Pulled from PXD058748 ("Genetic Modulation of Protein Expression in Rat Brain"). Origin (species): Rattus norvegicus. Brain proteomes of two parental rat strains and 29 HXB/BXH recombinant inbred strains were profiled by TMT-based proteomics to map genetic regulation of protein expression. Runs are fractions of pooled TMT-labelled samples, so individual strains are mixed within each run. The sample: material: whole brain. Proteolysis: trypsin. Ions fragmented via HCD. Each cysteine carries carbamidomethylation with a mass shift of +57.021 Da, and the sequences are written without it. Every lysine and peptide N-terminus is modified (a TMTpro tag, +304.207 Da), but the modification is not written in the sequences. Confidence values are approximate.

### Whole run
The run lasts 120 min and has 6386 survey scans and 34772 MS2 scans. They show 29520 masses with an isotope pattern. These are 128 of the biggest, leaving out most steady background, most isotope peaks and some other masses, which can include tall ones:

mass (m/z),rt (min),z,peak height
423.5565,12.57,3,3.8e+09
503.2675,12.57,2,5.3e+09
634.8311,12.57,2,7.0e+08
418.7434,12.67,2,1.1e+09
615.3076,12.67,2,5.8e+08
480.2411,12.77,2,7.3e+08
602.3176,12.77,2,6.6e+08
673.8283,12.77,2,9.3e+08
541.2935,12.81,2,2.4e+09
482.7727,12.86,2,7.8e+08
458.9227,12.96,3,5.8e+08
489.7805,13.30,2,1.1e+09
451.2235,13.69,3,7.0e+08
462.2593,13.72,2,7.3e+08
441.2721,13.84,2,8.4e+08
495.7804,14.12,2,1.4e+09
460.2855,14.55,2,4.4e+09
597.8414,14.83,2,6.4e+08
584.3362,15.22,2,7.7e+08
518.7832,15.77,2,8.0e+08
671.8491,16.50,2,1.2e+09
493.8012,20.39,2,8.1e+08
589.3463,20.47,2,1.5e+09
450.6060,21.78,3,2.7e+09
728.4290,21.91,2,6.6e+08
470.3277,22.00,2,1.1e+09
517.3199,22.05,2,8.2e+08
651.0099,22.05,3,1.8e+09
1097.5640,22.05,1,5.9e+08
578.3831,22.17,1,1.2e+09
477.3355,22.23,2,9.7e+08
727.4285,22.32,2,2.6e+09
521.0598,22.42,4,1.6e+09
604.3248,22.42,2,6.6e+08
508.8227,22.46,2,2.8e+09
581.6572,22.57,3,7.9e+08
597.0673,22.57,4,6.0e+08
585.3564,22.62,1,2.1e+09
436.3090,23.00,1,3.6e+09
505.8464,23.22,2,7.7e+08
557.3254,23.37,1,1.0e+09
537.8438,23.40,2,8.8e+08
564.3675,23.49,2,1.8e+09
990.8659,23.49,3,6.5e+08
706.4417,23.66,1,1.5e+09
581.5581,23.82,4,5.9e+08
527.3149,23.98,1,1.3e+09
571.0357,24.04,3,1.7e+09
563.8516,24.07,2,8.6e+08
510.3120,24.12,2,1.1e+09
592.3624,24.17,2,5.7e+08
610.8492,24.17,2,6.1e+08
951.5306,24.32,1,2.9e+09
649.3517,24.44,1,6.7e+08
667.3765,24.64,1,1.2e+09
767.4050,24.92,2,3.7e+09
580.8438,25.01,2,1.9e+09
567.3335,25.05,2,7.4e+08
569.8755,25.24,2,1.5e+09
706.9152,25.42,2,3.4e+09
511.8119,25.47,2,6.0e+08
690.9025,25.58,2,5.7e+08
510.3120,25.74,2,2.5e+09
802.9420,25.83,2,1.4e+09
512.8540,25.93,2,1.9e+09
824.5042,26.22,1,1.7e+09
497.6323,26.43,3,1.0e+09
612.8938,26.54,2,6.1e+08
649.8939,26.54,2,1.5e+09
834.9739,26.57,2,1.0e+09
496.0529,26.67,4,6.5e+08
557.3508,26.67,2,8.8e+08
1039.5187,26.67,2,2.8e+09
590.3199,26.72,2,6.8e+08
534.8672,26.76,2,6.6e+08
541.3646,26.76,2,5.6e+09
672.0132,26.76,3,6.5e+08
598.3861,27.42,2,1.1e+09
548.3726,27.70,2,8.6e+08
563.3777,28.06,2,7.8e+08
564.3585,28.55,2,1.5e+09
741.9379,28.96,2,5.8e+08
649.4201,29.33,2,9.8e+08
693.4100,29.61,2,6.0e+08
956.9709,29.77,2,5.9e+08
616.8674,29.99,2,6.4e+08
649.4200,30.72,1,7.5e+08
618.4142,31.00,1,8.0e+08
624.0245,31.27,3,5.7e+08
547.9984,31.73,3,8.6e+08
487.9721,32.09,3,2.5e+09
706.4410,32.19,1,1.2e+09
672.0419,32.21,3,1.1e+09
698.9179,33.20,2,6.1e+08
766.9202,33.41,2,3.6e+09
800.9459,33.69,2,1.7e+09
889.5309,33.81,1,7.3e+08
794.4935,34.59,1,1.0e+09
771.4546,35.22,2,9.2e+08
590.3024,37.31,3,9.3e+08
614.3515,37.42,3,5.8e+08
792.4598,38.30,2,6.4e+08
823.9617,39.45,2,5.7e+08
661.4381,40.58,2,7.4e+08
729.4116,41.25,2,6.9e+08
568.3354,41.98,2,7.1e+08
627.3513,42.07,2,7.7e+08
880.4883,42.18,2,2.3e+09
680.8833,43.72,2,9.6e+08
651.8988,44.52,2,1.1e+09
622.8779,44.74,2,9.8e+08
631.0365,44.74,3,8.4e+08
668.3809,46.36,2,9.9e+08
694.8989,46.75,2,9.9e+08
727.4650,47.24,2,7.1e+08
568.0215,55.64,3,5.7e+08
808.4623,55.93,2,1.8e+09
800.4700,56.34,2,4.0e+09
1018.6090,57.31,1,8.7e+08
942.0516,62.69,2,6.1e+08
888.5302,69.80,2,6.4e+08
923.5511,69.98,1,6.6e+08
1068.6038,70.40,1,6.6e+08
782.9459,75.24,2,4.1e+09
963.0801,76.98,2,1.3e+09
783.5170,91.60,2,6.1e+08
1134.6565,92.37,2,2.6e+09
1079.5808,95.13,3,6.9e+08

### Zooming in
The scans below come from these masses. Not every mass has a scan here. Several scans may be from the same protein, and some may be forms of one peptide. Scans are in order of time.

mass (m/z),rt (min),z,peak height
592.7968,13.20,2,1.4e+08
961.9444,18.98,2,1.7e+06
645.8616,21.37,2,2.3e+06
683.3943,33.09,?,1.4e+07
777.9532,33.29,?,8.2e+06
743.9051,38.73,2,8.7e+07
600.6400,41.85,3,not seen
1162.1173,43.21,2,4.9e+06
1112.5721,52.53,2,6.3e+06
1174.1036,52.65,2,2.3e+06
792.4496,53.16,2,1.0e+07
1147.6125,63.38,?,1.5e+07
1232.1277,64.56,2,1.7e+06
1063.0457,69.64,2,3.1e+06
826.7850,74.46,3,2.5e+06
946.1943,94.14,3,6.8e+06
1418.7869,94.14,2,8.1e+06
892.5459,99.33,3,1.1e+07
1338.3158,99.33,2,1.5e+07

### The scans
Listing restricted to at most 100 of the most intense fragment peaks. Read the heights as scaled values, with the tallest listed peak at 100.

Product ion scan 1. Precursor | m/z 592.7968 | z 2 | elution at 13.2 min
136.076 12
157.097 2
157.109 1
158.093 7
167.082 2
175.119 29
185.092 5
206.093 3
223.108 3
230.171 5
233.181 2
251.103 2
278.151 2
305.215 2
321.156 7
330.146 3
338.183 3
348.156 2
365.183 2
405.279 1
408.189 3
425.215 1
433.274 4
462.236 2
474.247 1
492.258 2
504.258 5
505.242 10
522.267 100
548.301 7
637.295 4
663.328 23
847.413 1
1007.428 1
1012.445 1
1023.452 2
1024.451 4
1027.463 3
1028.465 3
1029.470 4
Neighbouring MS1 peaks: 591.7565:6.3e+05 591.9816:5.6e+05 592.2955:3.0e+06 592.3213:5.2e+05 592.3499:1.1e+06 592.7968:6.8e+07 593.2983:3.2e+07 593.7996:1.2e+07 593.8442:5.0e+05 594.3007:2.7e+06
Candidates, best first:
1) QDDPSYR | very strong
Protein: Catenin beta-1 (Ctnnb1, Q9WU82)
Annotated peaks: y1 (175.119); y2 (338.183); y3 (425.215); y4 (522.267); y5 (637.295); b1 (433.274); b2 (548.301); b3 (663.328); b5 (847.413); y1-H2O (157.109); y1-NH3 (158.093); y2-NH3 (321.156); y3-NH3 (408.189); y4-H2O (504.258); y4-NH3 (505.242); a1 (405.279); int(PS-CO) (157.097); int(PS-H2O) (167.082); int(PS) (185.092); int(SY-CO) (223.108); int(SY) (251.103); int(PSY-H2O) (330.146); int(PSY) (348.156); imm Y (136.076); whole tag (305.215)

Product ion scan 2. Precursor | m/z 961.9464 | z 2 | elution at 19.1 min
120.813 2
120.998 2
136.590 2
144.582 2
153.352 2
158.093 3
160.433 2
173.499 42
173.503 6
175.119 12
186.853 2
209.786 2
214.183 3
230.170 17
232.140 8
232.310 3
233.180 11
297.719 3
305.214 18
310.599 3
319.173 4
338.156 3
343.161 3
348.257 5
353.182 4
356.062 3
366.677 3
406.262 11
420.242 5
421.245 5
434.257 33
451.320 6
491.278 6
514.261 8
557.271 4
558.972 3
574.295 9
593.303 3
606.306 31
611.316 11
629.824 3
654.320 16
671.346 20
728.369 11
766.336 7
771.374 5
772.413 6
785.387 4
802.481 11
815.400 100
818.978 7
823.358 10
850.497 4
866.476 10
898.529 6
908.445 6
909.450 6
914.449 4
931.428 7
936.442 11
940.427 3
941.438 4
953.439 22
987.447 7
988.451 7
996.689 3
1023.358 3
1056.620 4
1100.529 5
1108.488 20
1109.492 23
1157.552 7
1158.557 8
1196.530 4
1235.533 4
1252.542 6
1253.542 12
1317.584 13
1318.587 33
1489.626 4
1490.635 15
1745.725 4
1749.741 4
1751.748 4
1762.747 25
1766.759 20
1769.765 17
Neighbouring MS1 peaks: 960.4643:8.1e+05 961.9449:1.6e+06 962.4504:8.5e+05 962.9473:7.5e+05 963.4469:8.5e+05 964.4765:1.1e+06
Candidates, best first:
1) EGDCGLGDSGPPGTSGR | very strong
Protein: Carboxypeptidase D (Cpd, Q9JHW1)
Annotated peaks: y1 (175.119); y2 (232.140); y3 (319.173); y6 (574.295); y7 (671.346); y8 (728.369); y9 (815.400); y11 (987.447); y12 (1100.529); y13 (1157.552); y14 (1317.584); y16 (1489.626); b1 (434.257); b2 (491.278); b3 (606.306); b4 (766.336); b5 (823.358); b6 (936.442); b8 (1108.488); b10 (1252.542); y1-NH3 (158.093); y6-NH3 (557.271); y7-NH3 (654.320); a1 (406.262); a6 (908.445); precursor-NH3^2 (953.439); int(GLGD) (343.161); int(PPGT) (353.182); whole tag (305.214); a6 M+1 (909.450); y11 M+1 (988.451); b8 M+1 (1109.492); y13 M+1 (1158.557)

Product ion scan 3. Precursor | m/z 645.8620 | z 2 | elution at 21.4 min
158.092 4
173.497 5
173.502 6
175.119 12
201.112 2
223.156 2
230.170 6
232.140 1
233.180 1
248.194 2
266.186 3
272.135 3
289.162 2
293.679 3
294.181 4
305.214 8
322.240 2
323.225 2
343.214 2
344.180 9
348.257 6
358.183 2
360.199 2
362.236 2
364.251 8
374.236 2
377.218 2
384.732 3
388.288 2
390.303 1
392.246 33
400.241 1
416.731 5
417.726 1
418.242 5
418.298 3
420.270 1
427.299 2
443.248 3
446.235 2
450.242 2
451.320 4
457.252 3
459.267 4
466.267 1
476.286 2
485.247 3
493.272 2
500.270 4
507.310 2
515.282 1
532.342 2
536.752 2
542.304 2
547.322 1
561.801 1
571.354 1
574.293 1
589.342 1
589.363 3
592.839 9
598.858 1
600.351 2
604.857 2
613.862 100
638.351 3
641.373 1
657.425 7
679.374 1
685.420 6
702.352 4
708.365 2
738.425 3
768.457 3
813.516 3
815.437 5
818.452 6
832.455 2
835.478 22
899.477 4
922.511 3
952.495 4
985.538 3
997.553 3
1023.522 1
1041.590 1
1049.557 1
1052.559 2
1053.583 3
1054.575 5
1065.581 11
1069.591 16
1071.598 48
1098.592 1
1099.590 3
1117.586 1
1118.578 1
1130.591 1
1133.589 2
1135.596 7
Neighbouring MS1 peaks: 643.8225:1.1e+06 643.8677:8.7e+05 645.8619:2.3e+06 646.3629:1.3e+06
Candidates, best first:
1) SPPVM[+15.9949]VAGGR | very strong
Protein: Flotillin-1 (Flot1, Q9Z1E1)
Annotated peaks: y1 (175.119); y2 (232.140); y3 (289.162); y4 (360.199); y5 (459.267); y9 (899.477); y9^2 (450.242); b1 (392.246); b4 (685.420); b5 (832.455); y1-NH3 (158.092); y3-NH3 (272.135); y6-CH4SO (542.304); y7-CH4SO (641.373); y8-CH4SO (738.425); y9-CH4SO (835.478); y9-CH4SO^2 (418.242); b5-CH4SO (768.457); b9-H2O (1098.592); a1 (364.251); a4 (657.425); precursor-CH4SO^2 (613.862); whole tag (305.214)

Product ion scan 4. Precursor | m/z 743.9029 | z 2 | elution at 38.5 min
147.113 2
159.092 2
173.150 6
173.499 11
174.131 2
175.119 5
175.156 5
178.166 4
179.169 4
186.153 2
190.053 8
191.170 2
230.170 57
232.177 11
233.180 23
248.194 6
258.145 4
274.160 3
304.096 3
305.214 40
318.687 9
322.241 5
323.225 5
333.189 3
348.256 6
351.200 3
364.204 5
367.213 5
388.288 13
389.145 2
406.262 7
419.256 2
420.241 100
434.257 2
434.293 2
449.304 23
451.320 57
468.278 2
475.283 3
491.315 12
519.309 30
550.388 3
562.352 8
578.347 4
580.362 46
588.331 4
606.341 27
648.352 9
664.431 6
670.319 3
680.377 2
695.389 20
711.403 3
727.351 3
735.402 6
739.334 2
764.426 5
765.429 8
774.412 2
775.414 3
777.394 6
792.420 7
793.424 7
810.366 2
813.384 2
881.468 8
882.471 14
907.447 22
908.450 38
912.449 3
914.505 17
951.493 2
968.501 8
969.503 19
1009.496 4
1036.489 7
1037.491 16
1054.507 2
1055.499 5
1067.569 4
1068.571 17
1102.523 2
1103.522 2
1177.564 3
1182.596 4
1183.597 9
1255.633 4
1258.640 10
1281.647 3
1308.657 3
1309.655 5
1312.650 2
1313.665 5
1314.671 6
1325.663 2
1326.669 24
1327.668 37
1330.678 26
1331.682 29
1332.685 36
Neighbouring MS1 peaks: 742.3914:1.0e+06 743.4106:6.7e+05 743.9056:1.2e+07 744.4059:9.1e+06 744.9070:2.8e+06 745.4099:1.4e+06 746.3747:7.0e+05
Candidates, best first:
1) DVSWDEK | very strong
Protein: G protein-regulated inducer of neurite outgrowth 1 (Gprin1, A0A8I6AJM0)
Annotated peaks: y1 (451.320); y2 (580.362); y3 (695.389); y4 (881.468); y5 (968.501); y6 (1067.569); b1 (420.241); b2 (519.309); b3 (606.341); b4 (792.420); b5 (907.447); b6 (1036.489); y1-NH3 (434.293); y2-H2O (562.352); b3-H2O (588.331); b4-H2O (774.412); a2 (491.315); a3 (578.347); a4 (764.426); int(SWD) (389.145); imm W (159.092); whole tag (305.214)

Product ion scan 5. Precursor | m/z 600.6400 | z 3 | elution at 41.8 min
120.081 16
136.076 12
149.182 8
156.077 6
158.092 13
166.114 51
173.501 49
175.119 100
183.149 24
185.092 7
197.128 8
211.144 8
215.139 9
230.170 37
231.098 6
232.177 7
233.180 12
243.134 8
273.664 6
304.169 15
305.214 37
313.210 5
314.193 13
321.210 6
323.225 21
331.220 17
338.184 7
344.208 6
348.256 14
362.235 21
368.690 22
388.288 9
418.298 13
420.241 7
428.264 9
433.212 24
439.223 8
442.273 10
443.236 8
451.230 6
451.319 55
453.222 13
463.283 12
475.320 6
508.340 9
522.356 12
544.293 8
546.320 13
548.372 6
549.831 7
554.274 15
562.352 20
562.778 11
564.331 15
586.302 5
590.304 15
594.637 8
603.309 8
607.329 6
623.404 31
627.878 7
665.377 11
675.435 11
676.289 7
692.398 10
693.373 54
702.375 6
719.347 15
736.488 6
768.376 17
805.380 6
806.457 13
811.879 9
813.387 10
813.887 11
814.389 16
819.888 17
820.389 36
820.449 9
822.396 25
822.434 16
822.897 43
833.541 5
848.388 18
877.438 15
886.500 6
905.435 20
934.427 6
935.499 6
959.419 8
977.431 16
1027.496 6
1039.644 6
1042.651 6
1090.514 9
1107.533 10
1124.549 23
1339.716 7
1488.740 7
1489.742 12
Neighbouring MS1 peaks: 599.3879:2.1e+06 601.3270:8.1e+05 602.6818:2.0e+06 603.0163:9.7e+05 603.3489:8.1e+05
Candidates, best first:
1) GTTELEEEFERR | very strong
Protein: Apoptosis-associated tyrosine kinase (Aatk, A0ABK0M0C0)
Annotated peaks: y1 (175.119); y2 (331.220); y2^2 (166.114); y4 (607.329); y4^2 (304.169); y5^2 (368.690); y6^2 (433.212); y8 (1107.533); y8^2 (554.274); b1 (362.235); b2 (463.283); b3 (564.331); b4 (693.373); b5 (806.457); b6 (935.499); y1-NH3 (158.092); y2-H2O (313.210); y2-NH3 (314.193); y3-NH3 (443.236); y4-NH3 (590.304); y5-NH3 (719.347); y6-NH3 (848.388); y7-NH3 (977.431); y8-NH3 (1090.514); b3-H2O (546.320); a4 (665.377); precursor-H2O^3 (594.637); imm F (120.081); whole tag (305.214)

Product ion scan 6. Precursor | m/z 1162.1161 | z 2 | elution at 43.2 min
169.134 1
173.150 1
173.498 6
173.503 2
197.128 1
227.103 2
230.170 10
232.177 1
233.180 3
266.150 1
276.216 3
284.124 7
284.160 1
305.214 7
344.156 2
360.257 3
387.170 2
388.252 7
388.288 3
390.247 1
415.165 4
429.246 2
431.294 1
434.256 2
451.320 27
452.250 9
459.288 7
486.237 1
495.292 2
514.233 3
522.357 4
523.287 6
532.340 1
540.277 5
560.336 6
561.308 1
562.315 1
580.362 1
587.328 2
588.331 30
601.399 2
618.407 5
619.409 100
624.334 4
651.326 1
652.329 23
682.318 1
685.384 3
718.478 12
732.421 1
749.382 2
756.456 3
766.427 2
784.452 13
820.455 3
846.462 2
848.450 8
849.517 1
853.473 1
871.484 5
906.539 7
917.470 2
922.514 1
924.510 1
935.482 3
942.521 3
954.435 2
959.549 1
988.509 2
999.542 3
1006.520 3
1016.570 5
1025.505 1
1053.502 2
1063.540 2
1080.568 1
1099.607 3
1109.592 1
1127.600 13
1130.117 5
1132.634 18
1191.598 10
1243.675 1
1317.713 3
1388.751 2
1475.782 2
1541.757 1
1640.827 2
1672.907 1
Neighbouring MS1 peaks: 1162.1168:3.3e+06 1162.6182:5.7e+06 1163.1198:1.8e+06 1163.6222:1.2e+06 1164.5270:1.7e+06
Candidates, best first:
1) M[+15.9949]AEPVSAGQPEGMVPAK | very strong
Protein: G protein-regulated inducer of neurite outgrowth 1 (Gprin1, A0A8I6AJM0)
Annotated peaks: y1 (451.320); y2 (522.357); y3 (619.409); y4 (718.478); y5 (849.517); y6 (906.539); y8 (1132.634); y10 (1317.713); y11 (1388.751); y12 (1475.782); b1 (452.250); b2 (523.287); b3 (652.329); b4 (749.382); b5 (848.450); b6 (935.482); b7 (1006.520); b8 (1063.540); b9 (1191.598); y3-H2O (601.399); y9-NH3 (1243.675); b2-CH4SO (459.288); b3-CH4SO (588.331); b4-CH4SO (685.384); b5-CH4SO (784.452); b6-CH4SO (871.484); b6-H2O (917.470); b7-CH4SO (942.521); b7-H2O (988.509); b8-CH4SO (999.542); b9-CH4SO (1127.600); b13-CH4SO (1541.757); b14-CH4SO (1640.827); a2 (495.292); a3 (624.334); a5 (820.455); precursor-CH4SO^2 (1130.117); int(PV-CO) (169.134); int(PV) (197.128); int(EP) (227.103); int(PVS-H2O) (266.150); int(PEG) (284.124); int(PVS) (284.160); int(SAGQ) (344.156); int(PEGM) (415.165); int(PEGMV) (514.233); int(PVSAGQ) (540.277); whole tag (305.214)

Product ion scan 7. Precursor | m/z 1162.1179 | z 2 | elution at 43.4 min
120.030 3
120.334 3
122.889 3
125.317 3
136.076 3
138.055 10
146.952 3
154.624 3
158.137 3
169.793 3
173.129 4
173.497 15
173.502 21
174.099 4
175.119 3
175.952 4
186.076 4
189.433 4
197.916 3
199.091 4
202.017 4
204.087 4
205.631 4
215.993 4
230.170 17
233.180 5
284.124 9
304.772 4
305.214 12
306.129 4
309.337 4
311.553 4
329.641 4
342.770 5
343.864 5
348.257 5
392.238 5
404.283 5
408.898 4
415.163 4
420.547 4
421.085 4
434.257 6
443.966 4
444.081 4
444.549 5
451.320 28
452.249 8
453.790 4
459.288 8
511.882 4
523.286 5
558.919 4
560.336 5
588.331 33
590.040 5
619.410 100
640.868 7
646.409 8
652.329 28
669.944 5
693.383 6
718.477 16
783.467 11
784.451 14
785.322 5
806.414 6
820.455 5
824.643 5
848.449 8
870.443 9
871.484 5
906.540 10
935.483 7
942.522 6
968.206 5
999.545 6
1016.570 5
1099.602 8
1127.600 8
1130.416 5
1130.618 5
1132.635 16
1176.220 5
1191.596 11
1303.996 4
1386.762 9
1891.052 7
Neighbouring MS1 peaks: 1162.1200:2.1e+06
The same precursor as scan 6 and at about the same time. The peaks in common include that scan's b5, b6, b9, y1, y3, y4, y6 and y8.
Candidates, best first:
1) M[+15.9949]AEPVSAGQPEGMVPAK | very strong
Protein: G protein-regulated inducer of neurite outgrowth 1 (Gprin1, A0A8I6AJM0)
Annotated peaks: y1 (451.320); y3 (619.410); y4 (718.477); y6 (906.540); y8 (1132.635); b1 (452.249); b2 (523.286); b3 (652.329); b5 (848.449); b6 (935.483); b9 (1191.596); b2-CH4SO (459.288); b3-CH4SO (588.331); b5-CH4SO (784.451); b6-CH4SO (871.484); b7-CH4SO (942.522); b8-CH4SO (999.545); b9-CH4SO (1127.600); a5 (820.455); int(PEG) (284.124); int(PEGM) (415.163); whole tag (305.214)

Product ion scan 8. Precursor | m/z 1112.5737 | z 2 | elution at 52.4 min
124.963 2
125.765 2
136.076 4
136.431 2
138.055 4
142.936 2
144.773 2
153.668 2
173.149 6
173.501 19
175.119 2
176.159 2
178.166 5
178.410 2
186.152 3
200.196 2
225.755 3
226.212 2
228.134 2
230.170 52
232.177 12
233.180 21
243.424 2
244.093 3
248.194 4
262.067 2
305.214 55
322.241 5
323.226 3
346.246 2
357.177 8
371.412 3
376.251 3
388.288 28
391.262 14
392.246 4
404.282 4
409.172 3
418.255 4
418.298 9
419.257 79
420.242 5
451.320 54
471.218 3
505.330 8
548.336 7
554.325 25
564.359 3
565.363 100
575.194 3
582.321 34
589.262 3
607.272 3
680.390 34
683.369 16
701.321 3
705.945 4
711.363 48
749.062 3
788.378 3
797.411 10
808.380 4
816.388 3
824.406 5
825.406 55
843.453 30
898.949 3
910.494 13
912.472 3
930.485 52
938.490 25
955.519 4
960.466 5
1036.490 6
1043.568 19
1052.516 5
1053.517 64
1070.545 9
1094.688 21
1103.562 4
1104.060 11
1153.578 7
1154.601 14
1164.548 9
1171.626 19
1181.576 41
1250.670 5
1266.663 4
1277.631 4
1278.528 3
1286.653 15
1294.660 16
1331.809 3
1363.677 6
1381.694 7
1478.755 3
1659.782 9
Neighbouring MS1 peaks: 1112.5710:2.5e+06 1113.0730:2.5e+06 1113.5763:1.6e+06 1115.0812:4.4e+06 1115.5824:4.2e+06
Candidates, best first:
1) NYENLDQLSYDNK | very strong
Protein: Isoform B of Glutamate receptor ionotropic, NMDA 1 (Grin1, P35439-2)
Annotated peaks: y1 (451.320); y2 (565.363); y3 (680.390); y4 (843.453); y5 (930.485); y6 (1043.568); y7 (1171.626); y8 (1286.653); b1 (419.257); b2 (582.321); b3 (711.363); b4 (825.406); b5 (938.490); b6 (1053.517); b7 (1181.576); b8 (1294.660); b9 (1381.694); b11 (1659.782); y2-NH3 (548.336); y5-H2O (912.472); y7-NH3 (1154.601); b4-NH3 (808.380); b6-NH3 (1036.490); b7-NH3 (1164.548); b8-NH3 (1277.631); b9-H2O (1363.677); a1 (391.262); a2 (554.325); a3 (683.369); a4 (797.411); a5 (910.494); a7 (1153.578); a8 (1266.663); precursor-H2O^2 (1103.562); precursor-NH3^2 (1104.060); int(NL) (228.134); int(EN) (244.093); int(ENL) (357.177); int(NLDQ) (471.218); imm Y (136.076); whole tag (305.214)

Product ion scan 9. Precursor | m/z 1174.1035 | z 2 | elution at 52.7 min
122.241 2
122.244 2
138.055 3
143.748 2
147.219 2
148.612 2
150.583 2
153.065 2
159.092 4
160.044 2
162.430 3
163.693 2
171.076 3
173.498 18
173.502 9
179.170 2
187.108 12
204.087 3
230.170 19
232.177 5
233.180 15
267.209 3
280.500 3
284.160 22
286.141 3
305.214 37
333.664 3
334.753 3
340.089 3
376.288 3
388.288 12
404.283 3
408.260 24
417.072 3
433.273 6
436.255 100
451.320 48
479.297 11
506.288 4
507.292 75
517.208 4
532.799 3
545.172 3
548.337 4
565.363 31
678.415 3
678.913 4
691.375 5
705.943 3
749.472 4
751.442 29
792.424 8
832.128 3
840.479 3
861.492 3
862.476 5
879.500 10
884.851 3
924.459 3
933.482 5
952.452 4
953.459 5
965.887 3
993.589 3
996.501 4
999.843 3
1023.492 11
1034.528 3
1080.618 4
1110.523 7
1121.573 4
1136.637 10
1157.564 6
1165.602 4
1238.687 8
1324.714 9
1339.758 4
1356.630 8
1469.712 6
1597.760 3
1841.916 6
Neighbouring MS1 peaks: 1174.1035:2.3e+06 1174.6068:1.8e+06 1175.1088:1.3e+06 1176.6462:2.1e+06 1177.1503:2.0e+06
Candidates, best first:
1) MAPSTCASTGSLQWNK | very strong
Protein: Disintegrin and metalloproteinase domain-containing protein 10 (Adam10, Q10743)
Annotated peaks: y1 (451.320); y2 (565.363); y3 (751.442); y4 (879.500); y7 (1136.637); y9 (1324.714); b1 (436.255); b2 (507.292); b4 (691.375); b5 (792.424); b6 (952.452); b7 (1023.492); b8 (1110.523); y2-NH3 (548.337); y4-H2O (861.492); y4-NH3 (862.476); a1 (408.260); a2 (479.297); a6 (924.459); int(PST) (286.141); int(PSTCA) (517.208); imm W (159.092); whole tag (305.214); b6 M+1 (953.459)

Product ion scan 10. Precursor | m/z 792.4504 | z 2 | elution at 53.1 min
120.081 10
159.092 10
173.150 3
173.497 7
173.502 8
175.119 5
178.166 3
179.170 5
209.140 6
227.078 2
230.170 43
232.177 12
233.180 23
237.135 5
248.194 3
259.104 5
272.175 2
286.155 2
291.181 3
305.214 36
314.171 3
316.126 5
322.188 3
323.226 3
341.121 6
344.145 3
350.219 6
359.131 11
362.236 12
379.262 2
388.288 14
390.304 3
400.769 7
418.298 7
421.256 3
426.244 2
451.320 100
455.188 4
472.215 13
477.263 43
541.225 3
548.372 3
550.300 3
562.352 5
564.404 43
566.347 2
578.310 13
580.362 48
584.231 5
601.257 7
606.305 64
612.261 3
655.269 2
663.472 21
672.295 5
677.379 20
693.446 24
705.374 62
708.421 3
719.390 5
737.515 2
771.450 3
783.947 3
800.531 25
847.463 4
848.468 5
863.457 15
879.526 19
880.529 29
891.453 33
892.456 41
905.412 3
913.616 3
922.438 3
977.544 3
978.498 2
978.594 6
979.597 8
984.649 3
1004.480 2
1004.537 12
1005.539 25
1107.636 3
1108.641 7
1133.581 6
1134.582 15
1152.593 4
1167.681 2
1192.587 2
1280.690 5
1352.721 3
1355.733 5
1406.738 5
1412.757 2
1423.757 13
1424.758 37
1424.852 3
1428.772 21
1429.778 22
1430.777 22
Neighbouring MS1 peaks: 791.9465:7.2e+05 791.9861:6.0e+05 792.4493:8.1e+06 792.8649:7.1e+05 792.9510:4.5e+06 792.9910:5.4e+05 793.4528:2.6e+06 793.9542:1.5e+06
Candidates, best first:
1) GDEVWIEK | very strong
Protein: Complement C1q subcomponent subunit A (C1qa, P31720)
Annotated peaks: y1 (451.320); y2 (580.362); y3 (693.446); y4 (879.526); y5 (978.594); y6 (1107.636); b1 (362.236); b2 (477.263); b3 (606.305); b4 (705.374); b5 (891.453); b6 (1004.537); b7 (1133.581); y2-H2O (562.352); a3 (578.310); a4 (677.379); a5 (863.457); int(DEV) (344.145); imm W (159.092); whole tag (305.214)

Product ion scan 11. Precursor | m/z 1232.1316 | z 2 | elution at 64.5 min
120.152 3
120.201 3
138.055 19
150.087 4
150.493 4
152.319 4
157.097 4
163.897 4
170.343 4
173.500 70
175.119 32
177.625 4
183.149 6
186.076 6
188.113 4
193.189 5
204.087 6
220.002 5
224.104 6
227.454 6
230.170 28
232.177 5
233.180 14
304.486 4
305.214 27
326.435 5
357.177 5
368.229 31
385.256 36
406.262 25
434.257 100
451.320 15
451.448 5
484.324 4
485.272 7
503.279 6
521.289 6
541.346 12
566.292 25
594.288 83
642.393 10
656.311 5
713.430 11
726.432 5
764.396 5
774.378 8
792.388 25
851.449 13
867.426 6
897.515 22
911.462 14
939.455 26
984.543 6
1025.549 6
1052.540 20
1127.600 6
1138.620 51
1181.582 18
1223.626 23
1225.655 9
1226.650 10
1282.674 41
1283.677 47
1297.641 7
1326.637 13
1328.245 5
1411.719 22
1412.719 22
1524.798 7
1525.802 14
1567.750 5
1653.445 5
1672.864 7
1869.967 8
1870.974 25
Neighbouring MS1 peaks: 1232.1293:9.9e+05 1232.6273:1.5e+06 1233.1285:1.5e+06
Candidates, best first:
1) ECPTFLEGSPGSPSATGVPLR | very strong
Protein: Apoptosis-associated tyrosine kinase (Aatk, A0ABK0M0C0)
Annotated peaks: y1 (175.119); y3 (385.256); y4 (484.324); y5 (541.346); y6 (642.393); y7 (713.430); y9 (897.515); y10 (984.543); y11^2 (521.289); y12 (1138.620); y13 (1225.655); y14 (1282.674); y15 (1411.719); y16 (1524.798); y19 (1869.967); b1 (434.257); b2 (594.288); b4 (792.388); b5 (939.455); b6 (1052.540); b7 (1181.582); y3-NH3 (368.229); b4-H2O (774.378); a1 (406.262); a2 (566.292); a4 (764.396); a5 (911.462); precursor-NH3^2 (1223.626); int(GV) (157.097); int(PSAT) (357.177); whole tag (305.214); y13 M+1 (1226.650); y14 M+1 (1283.677); y15 M+1 (1412.719)

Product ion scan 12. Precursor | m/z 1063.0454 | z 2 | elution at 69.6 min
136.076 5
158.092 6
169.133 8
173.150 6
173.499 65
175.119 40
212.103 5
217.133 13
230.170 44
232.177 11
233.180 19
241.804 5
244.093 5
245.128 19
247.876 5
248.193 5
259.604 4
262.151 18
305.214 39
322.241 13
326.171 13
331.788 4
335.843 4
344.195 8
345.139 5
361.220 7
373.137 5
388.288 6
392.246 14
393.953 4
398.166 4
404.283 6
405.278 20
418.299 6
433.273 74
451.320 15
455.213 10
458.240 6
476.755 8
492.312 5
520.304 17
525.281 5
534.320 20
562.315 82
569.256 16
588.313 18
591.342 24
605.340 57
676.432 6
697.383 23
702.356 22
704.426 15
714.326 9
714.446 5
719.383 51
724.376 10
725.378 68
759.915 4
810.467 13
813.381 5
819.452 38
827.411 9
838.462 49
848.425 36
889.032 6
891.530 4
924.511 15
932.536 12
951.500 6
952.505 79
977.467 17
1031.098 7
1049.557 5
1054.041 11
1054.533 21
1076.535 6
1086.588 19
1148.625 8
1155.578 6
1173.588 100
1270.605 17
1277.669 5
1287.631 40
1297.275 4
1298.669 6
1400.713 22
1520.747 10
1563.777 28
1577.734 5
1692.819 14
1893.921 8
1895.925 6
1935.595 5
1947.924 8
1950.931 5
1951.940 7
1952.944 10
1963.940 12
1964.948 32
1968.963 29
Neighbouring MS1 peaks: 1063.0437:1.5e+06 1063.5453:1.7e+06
Candidates, best first:
1) QEYLNPVEENPFVSR | very strong
Protein: Receptor tyrosine-protein kinase erbB-4 (Erbb4, Q62956)
Annotated peaks: y1 (175.119); y2 (262.151); y3 (361.220); y5 (605.340); y6 (719.383); y7 (848.425); y8 (977.467); y9 (1076.535); y10 (1173.588); y11 (1287.631); y12 (1400.713); y13 (1563.777); y14 (1692.819); b1 (433.273); b2 (562.315); b3 (725.378); b4 (838.462); b5 (952.505); b6 (1049.557); b7 (1148.625); b8 (1277.669); b10 (1520.747); y1-NH3 (158.092); y3-NH3 (344.195); y5-NH3 (588.313); y6-NH3 (702.356); y10-H2O (1155.578); y11-NH3 (1270.605); a1 (405.278); a2 (534.320); a3 (697.383); a4 (810.467); a5 (924.511); precursor-H2O^2 (1054.041); precursor-NH3^2 (1054.533); int(NP) (212.103); int(PF-CO) (217.133); int(EN) (244.093); int(PF) (245.128); int(PVE) (326.171); int(EEN) (373.137); int(PVEE) (455.213); int(NPFV) (458.240); int(PVEEN) (569.256); imm Y (136.076); whole tag (305.214)

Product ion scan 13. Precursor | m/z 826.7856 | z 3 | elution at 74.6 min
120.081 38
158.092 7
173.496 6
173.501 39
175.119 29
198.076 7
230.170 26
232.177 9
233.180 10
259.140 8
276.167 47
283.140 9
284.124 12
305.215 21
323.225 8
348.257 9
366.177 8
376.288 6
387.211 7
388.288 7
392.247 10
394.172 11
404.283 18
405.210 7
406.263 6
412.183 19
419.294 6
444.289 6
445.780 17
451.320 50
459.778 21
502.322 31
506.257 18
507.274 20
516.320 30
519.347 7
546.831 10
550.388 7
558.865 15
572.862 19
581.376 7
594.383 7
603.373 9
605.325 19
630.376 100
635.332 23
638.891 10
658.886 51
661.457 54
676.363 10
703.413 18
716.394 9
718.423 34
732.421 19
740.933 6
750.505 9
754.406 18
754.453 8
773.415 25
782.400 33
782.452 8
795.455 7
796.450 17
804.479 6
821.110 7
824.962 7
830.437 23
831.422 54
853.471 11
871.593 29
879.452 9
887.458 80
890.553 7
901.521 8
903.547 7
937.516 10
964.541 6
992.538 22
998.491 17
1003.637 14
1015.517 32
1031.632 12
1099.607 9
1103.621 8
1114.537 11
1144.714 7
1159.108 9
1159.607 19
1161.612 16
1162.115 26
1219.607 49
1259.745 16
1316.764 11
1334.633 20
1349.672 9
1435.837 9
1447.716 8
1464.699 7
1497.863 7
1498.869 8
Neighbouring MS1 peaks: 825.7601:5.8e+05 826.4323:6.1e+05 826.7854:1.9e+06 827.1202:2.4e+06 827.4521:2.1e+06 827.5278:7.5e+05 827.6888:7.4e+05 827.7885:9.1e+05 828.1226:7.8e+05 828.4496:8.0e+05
Candidates, best first:
1) RPVGGFLLDGFQGGPAVTETR | very strong
Protein: Queuine tRNA-ribosyltransferase accessory subunit 2 (Qtrt2, A0A1W2Q6P4)
Annotated peaks: y1 (175.119); y2 (276.167); y3 (405.210); y4 (506.257); y5 (605.325); y6 (676.363); y7 (773.415); y7^2 (387.211); y8 (830.437); y9 (887.458); y10 (1015.517); y12 (1219.607); y13 (1334.633); y14 (1447.716); b6^2 (459.778); b7 (1031.632); b7^2 (516.320); b8 (1144.714); b8^2 (572.862); b9 (1259.745); b9^2 (630.376); b10 (1316.764); b10^2 (658.886); b11^2 (732.421); b12^2 (796.450); b13^2 (824.962); b14^2 (853.471); b16^2 (937.516); y1-NH3 (158.092); y2-NH3 (259.140); y10-NH3 (998.491); b5-NH3 (754.453); b6-NH3 (901.521); a7 (1003.637); precursor-NH3^3 (821.110); int(GGPA) (283.140); imm F (120.081); whole tag (305.215)

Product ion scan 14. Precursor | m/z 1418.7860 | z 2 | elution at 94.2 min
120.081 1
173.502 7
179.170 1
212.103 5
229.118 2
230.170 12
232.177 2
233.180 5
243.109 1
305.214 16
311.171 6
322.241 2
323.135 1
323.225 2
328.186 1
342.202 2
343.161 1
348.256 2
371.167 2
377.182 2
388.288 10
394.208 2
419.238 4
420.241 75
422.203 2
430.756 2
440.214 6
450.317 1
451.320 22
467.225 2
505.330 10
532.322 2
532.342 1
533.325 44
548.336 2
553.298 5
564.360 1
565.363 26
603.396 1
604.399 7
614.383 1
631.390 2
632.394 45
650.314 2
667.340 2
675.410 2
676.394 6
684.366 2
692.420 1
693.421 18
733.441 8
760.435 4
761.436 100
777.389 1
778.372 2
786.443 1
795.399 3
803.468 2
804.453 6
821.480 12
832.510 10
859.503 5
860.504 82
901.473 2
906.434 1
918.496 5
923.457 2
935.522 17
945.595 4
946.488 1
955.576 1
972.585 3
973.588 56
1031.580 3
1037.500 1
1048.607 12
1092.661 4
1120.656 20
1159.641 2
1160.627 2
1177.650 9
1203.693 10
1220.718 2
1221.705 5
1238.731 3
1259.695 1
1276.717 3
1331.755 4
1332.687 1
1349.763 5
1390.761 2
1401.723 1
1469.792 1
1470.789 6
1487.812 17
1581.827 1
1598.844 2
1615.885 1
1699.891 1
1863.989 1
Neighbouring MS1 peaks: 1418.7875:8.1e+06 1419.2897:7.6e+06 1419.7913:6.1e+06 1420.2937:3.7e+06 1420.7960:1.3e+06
Candidates, best first:
1) DIVEVLFTQPNVELNQQNK | very strong
Protein: Osteoclast-stimulating factor 1 (Ostf1, Q6P686)
Annotated peaks: y1 (451.320); y2 (565.363); y3 (693.421); y4 (821.480); y5 (935.522); y6 (1048.607); y7 (1177.650); y8 (1276.717); y9 (1390.761); y10 (1487.812); y11 (1615.885); y13 (1863.989); b1 (420.241); b2 (533.325); b3 (632.394); b4 (761.436); b5 (860.504); b6 (973.588); b7 (1120.656); b8 (1221.705); b9 (1349.763); y2-NH3 (548.336); y3-H2O (675.410); y3-NH3 (676.394); y4-H2O (803.468); y4-NH3 (804.453); y5-NH3 (918.496); y6-NH3 (1031.580); y7-H2O (1159.641); y7-NH3 (1160.627); y8-NH3 (1259.695); y10-H2O (1469.792); y10-NH3 (1470.789); y11-NH3 (1598.844); y12-NH3 (1699.891); b3-H2O (614.383); b6-H2O (955.576); b8-H2O (1203.693); b9-H2O (1331.755); a2 (505.330); a3 (604.399); a4 (733.441); a5 (832.510); a6 (945.595); a7 (1092.661); int(PN) (212.103); int(VE) (229.118); int(NQ) (243.109); int(PNV) (311.171); int(VEV) (328.186); int(IVE) (342.202); int(NVE) (343.161); int(NQQ) (371.167); int(FTQ) (377.182); int(PNVE) (440.214); int(PNVEL) (553.298); int(PNVELN) (667.340); imm F (120.081); whole tag (305.214)

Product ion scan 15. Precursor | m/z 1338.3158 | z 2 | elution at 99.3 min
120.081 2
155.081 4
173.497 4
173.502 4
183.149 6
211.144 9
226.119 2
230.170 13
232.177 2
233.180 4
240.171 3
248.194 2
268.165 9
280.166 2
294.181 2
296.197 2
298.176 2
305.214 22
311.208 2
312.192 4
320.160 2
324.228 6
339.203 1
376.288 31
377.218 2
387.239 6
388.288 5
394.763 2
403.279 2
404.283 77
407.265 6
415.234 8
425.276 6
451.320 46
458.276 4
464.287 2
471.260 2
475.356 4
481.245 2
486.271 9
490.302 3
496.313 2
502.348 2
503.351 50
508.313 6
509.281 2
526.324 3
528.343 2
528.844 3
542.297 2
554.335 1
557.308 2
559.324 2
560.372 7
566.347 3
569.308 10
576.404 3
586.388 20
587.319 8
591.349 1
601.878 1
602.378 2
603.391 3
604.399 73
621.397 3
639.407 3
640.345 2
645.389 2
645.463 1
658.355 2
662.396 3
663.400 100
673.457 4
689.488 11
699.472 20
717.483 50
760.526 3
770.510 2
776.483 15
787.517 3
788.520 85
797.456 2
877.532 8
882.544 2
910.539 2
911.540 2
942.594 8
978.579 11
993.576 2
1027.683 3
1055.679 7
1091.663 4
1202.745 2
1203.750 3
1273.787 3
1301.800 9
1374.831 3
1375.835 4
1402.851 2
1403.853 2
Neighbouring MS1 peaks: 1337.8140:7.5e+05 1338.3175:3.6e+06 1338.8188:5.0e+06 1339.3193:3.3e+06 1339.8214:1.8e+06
Candidates, best first:
1) VVTIAPGLFATPLLTTLPDK | very strong
Protein: 3-hydroxyacyl-CoA dehydrogenase type-2 (Hsd17b10, O70351)
Annotated peaks: y1 (451.320); y2 (566.347); y3 (663.400); y4 (776.483); y5 (877.532); y6 (978.579); y7 (1091.663); y9 (1301.800); y10 (1402.851); b1 (404.283); b2 (503.351); b3 (604.399); b4 (717.483); b5 (788.520); b7 (942.594); b8 (1055.679); b9 (1202.745); b10 (1273.787); b11 (1374.831); y3-H2O (645.389); b3-H2O (586.388); b4-H2O (699.472); b5-H2O (770.510); a1 (376.288); a2 (475.356); a3 (576.404); a4 (689.488); a5 (760.526); a8 (1027.683); int(PG) (155.081); int(PL-CO) (183.149); int(PL) (211.144); int(APG) (226.119); int(PGL) (268.165); int(TPL-H2O) (294.181); int(TPL) (312.192); int(FAT) (320.160); int(PLL) (324.228); int(IAPG) (339.203); int(PGLF) (415.234); int(TPLL) (425.276); int(PGLFA) (486.271); int(PLLTT) (526.324); int(PGLFAT) (587.319); int(PLLTTL) (639.407); imm F (120.081); whole tag (305.214); b9 M+1 (1203.750); b11 M+1 (1375.835); y10 M+1 (1403.853)

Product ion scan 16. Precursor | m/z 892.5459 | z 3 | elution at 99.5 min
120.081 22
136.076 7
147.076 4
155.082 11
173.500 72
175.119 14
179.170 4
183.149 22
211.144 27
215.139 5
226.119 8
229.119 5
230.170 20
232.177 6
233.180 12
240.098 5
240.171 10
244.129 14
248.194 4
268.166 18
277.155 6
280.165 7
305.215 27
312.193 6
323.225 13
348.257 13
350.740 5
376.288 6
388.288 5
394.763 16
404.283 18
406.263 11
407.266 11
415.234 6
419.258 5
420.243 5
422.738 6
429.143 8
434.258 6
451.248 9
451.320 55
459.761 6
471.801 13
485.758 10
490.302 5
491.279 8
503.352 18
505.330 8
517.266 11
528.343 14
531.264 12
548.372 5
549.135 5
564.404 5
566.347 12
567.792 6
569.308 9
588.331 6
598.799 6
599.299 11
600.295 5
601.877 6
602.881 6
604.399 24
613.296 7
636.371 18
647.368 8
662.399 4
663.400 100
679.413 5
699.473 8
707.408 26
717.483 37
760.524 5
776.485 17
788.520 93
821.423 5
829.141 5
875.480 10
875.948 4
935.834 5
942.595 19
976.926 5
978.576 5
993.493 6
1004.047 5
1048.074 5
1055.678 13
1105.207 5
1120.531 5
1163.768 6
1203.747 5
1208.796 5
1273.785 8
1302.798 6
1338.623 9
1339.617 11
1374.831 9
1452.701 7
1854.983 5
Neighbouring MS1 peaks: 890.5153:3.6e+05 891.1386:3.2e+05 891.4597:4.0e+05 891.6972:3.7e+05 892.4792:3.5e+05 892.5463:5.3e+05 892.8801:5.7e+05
Same neutral mass as scan 15, in a different charge state and at about the same time. Shared peaks include that scan's b8, b10, b11, y1, y2, y3, y4 and y6.
Candidates, best first:
1) VVTIAPGLFATPLLTTLPDK | very strong
Protein: 3-hydroxyacyl-CoA dehydrogenase type-2 (Hsd17b10, O70351)
Annotated peaks: y1 (451.320); y2 (566.347); y3 (663.400); y4 (776.485); y6 (978.576); y8^2 (602.881); b1 (404.283); b2 (503.352); b3 (604.399); b4 (717.483); b5 (788.520); b7 (942.595); b8 (1055.678); b10 (1273.785); b11 (1374.831); b4-H2O (699.473); a1 (376.288); a5 (760.524); int(APG) (226.119); int(PGL) (268.166); int(TPL) (312.193); int(PGLF) (415.234); imm F (120.081); whole tag (305.215)

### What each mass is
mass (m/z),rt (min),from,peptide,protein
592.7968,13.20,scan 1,QDDPSYR,Ctnnb1
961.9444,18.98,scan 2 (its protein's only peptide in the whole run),EGDCGLGDSGPPGTSGR,Cpd (rests on one peptide)
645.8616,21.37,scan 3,SPPVM[+15.9949]VAGGR,Flot1
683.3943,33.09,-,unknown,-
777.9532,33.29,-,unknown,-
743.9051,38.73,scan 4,DVSWDEK,Gprin1
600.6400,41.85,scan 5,GTTELEEEFERR,Aatk
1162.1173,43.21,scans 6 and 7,M[+15.9949]AEPVSAGQPEGMVPAK,Gprin1
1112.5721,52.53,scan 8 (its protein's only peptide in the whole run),NYENLDQLSYDNK,Grin1 (rests on one peptide)
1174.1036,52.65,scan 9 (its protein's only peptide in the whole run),MAPSTCASTGSLQWNK,Adam10 (rests on one peptide)
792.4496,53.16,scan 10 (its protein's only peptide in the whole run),GDEVWIEK,C1qa (rests on one peptide)
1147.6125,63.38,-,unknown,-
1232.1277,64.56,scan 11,ECPTFLEGSPGSPSATGVPLR,Aatk
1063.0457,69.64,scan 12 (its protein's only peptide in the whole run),QEYLNPVEENPFVSR,Erbb4 (rests on one peptide)
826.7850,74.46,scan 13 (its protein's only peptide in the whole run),RPVGGFLLDGFQGGPAVTETR,Qtrt2 (rests on one peptide)
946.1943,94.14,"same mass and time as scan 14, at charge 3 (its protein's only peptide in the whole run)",DIVEVLFTQPNVELNQQNK,Ostf1 (rests on one peptide)
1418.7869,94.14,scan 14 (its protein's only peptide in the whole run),DIVEVLFTQPNVELNQQNK,Ostf1 (rests on one peptide)
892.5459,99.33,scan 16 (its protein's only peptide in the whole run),VVTIAPGLFATPLLTTLPDK,Hsd17b10 (rests on one peptide)
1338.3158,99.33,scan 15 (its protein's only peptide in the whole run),VVTIAPGLFATPLLTTLPDK,Hsd17b10 (rests on one peptide)

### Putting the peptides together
- Scans 4, 6 and 7: 2 peptides of G protein-regulated inducer of neurite outgrowth 1 (Gprin1, A0A8I6AJM0). These scans cover residues 312-328 and 818-824 of its 914 residues.
- Scans 5 and 11: 2 peptides of Apoptosis-associated tyrosine kinase (Aatk, A0ABK0M0C0). These scans cover residues 412-423 and 1258-1278 of its 1400 residues.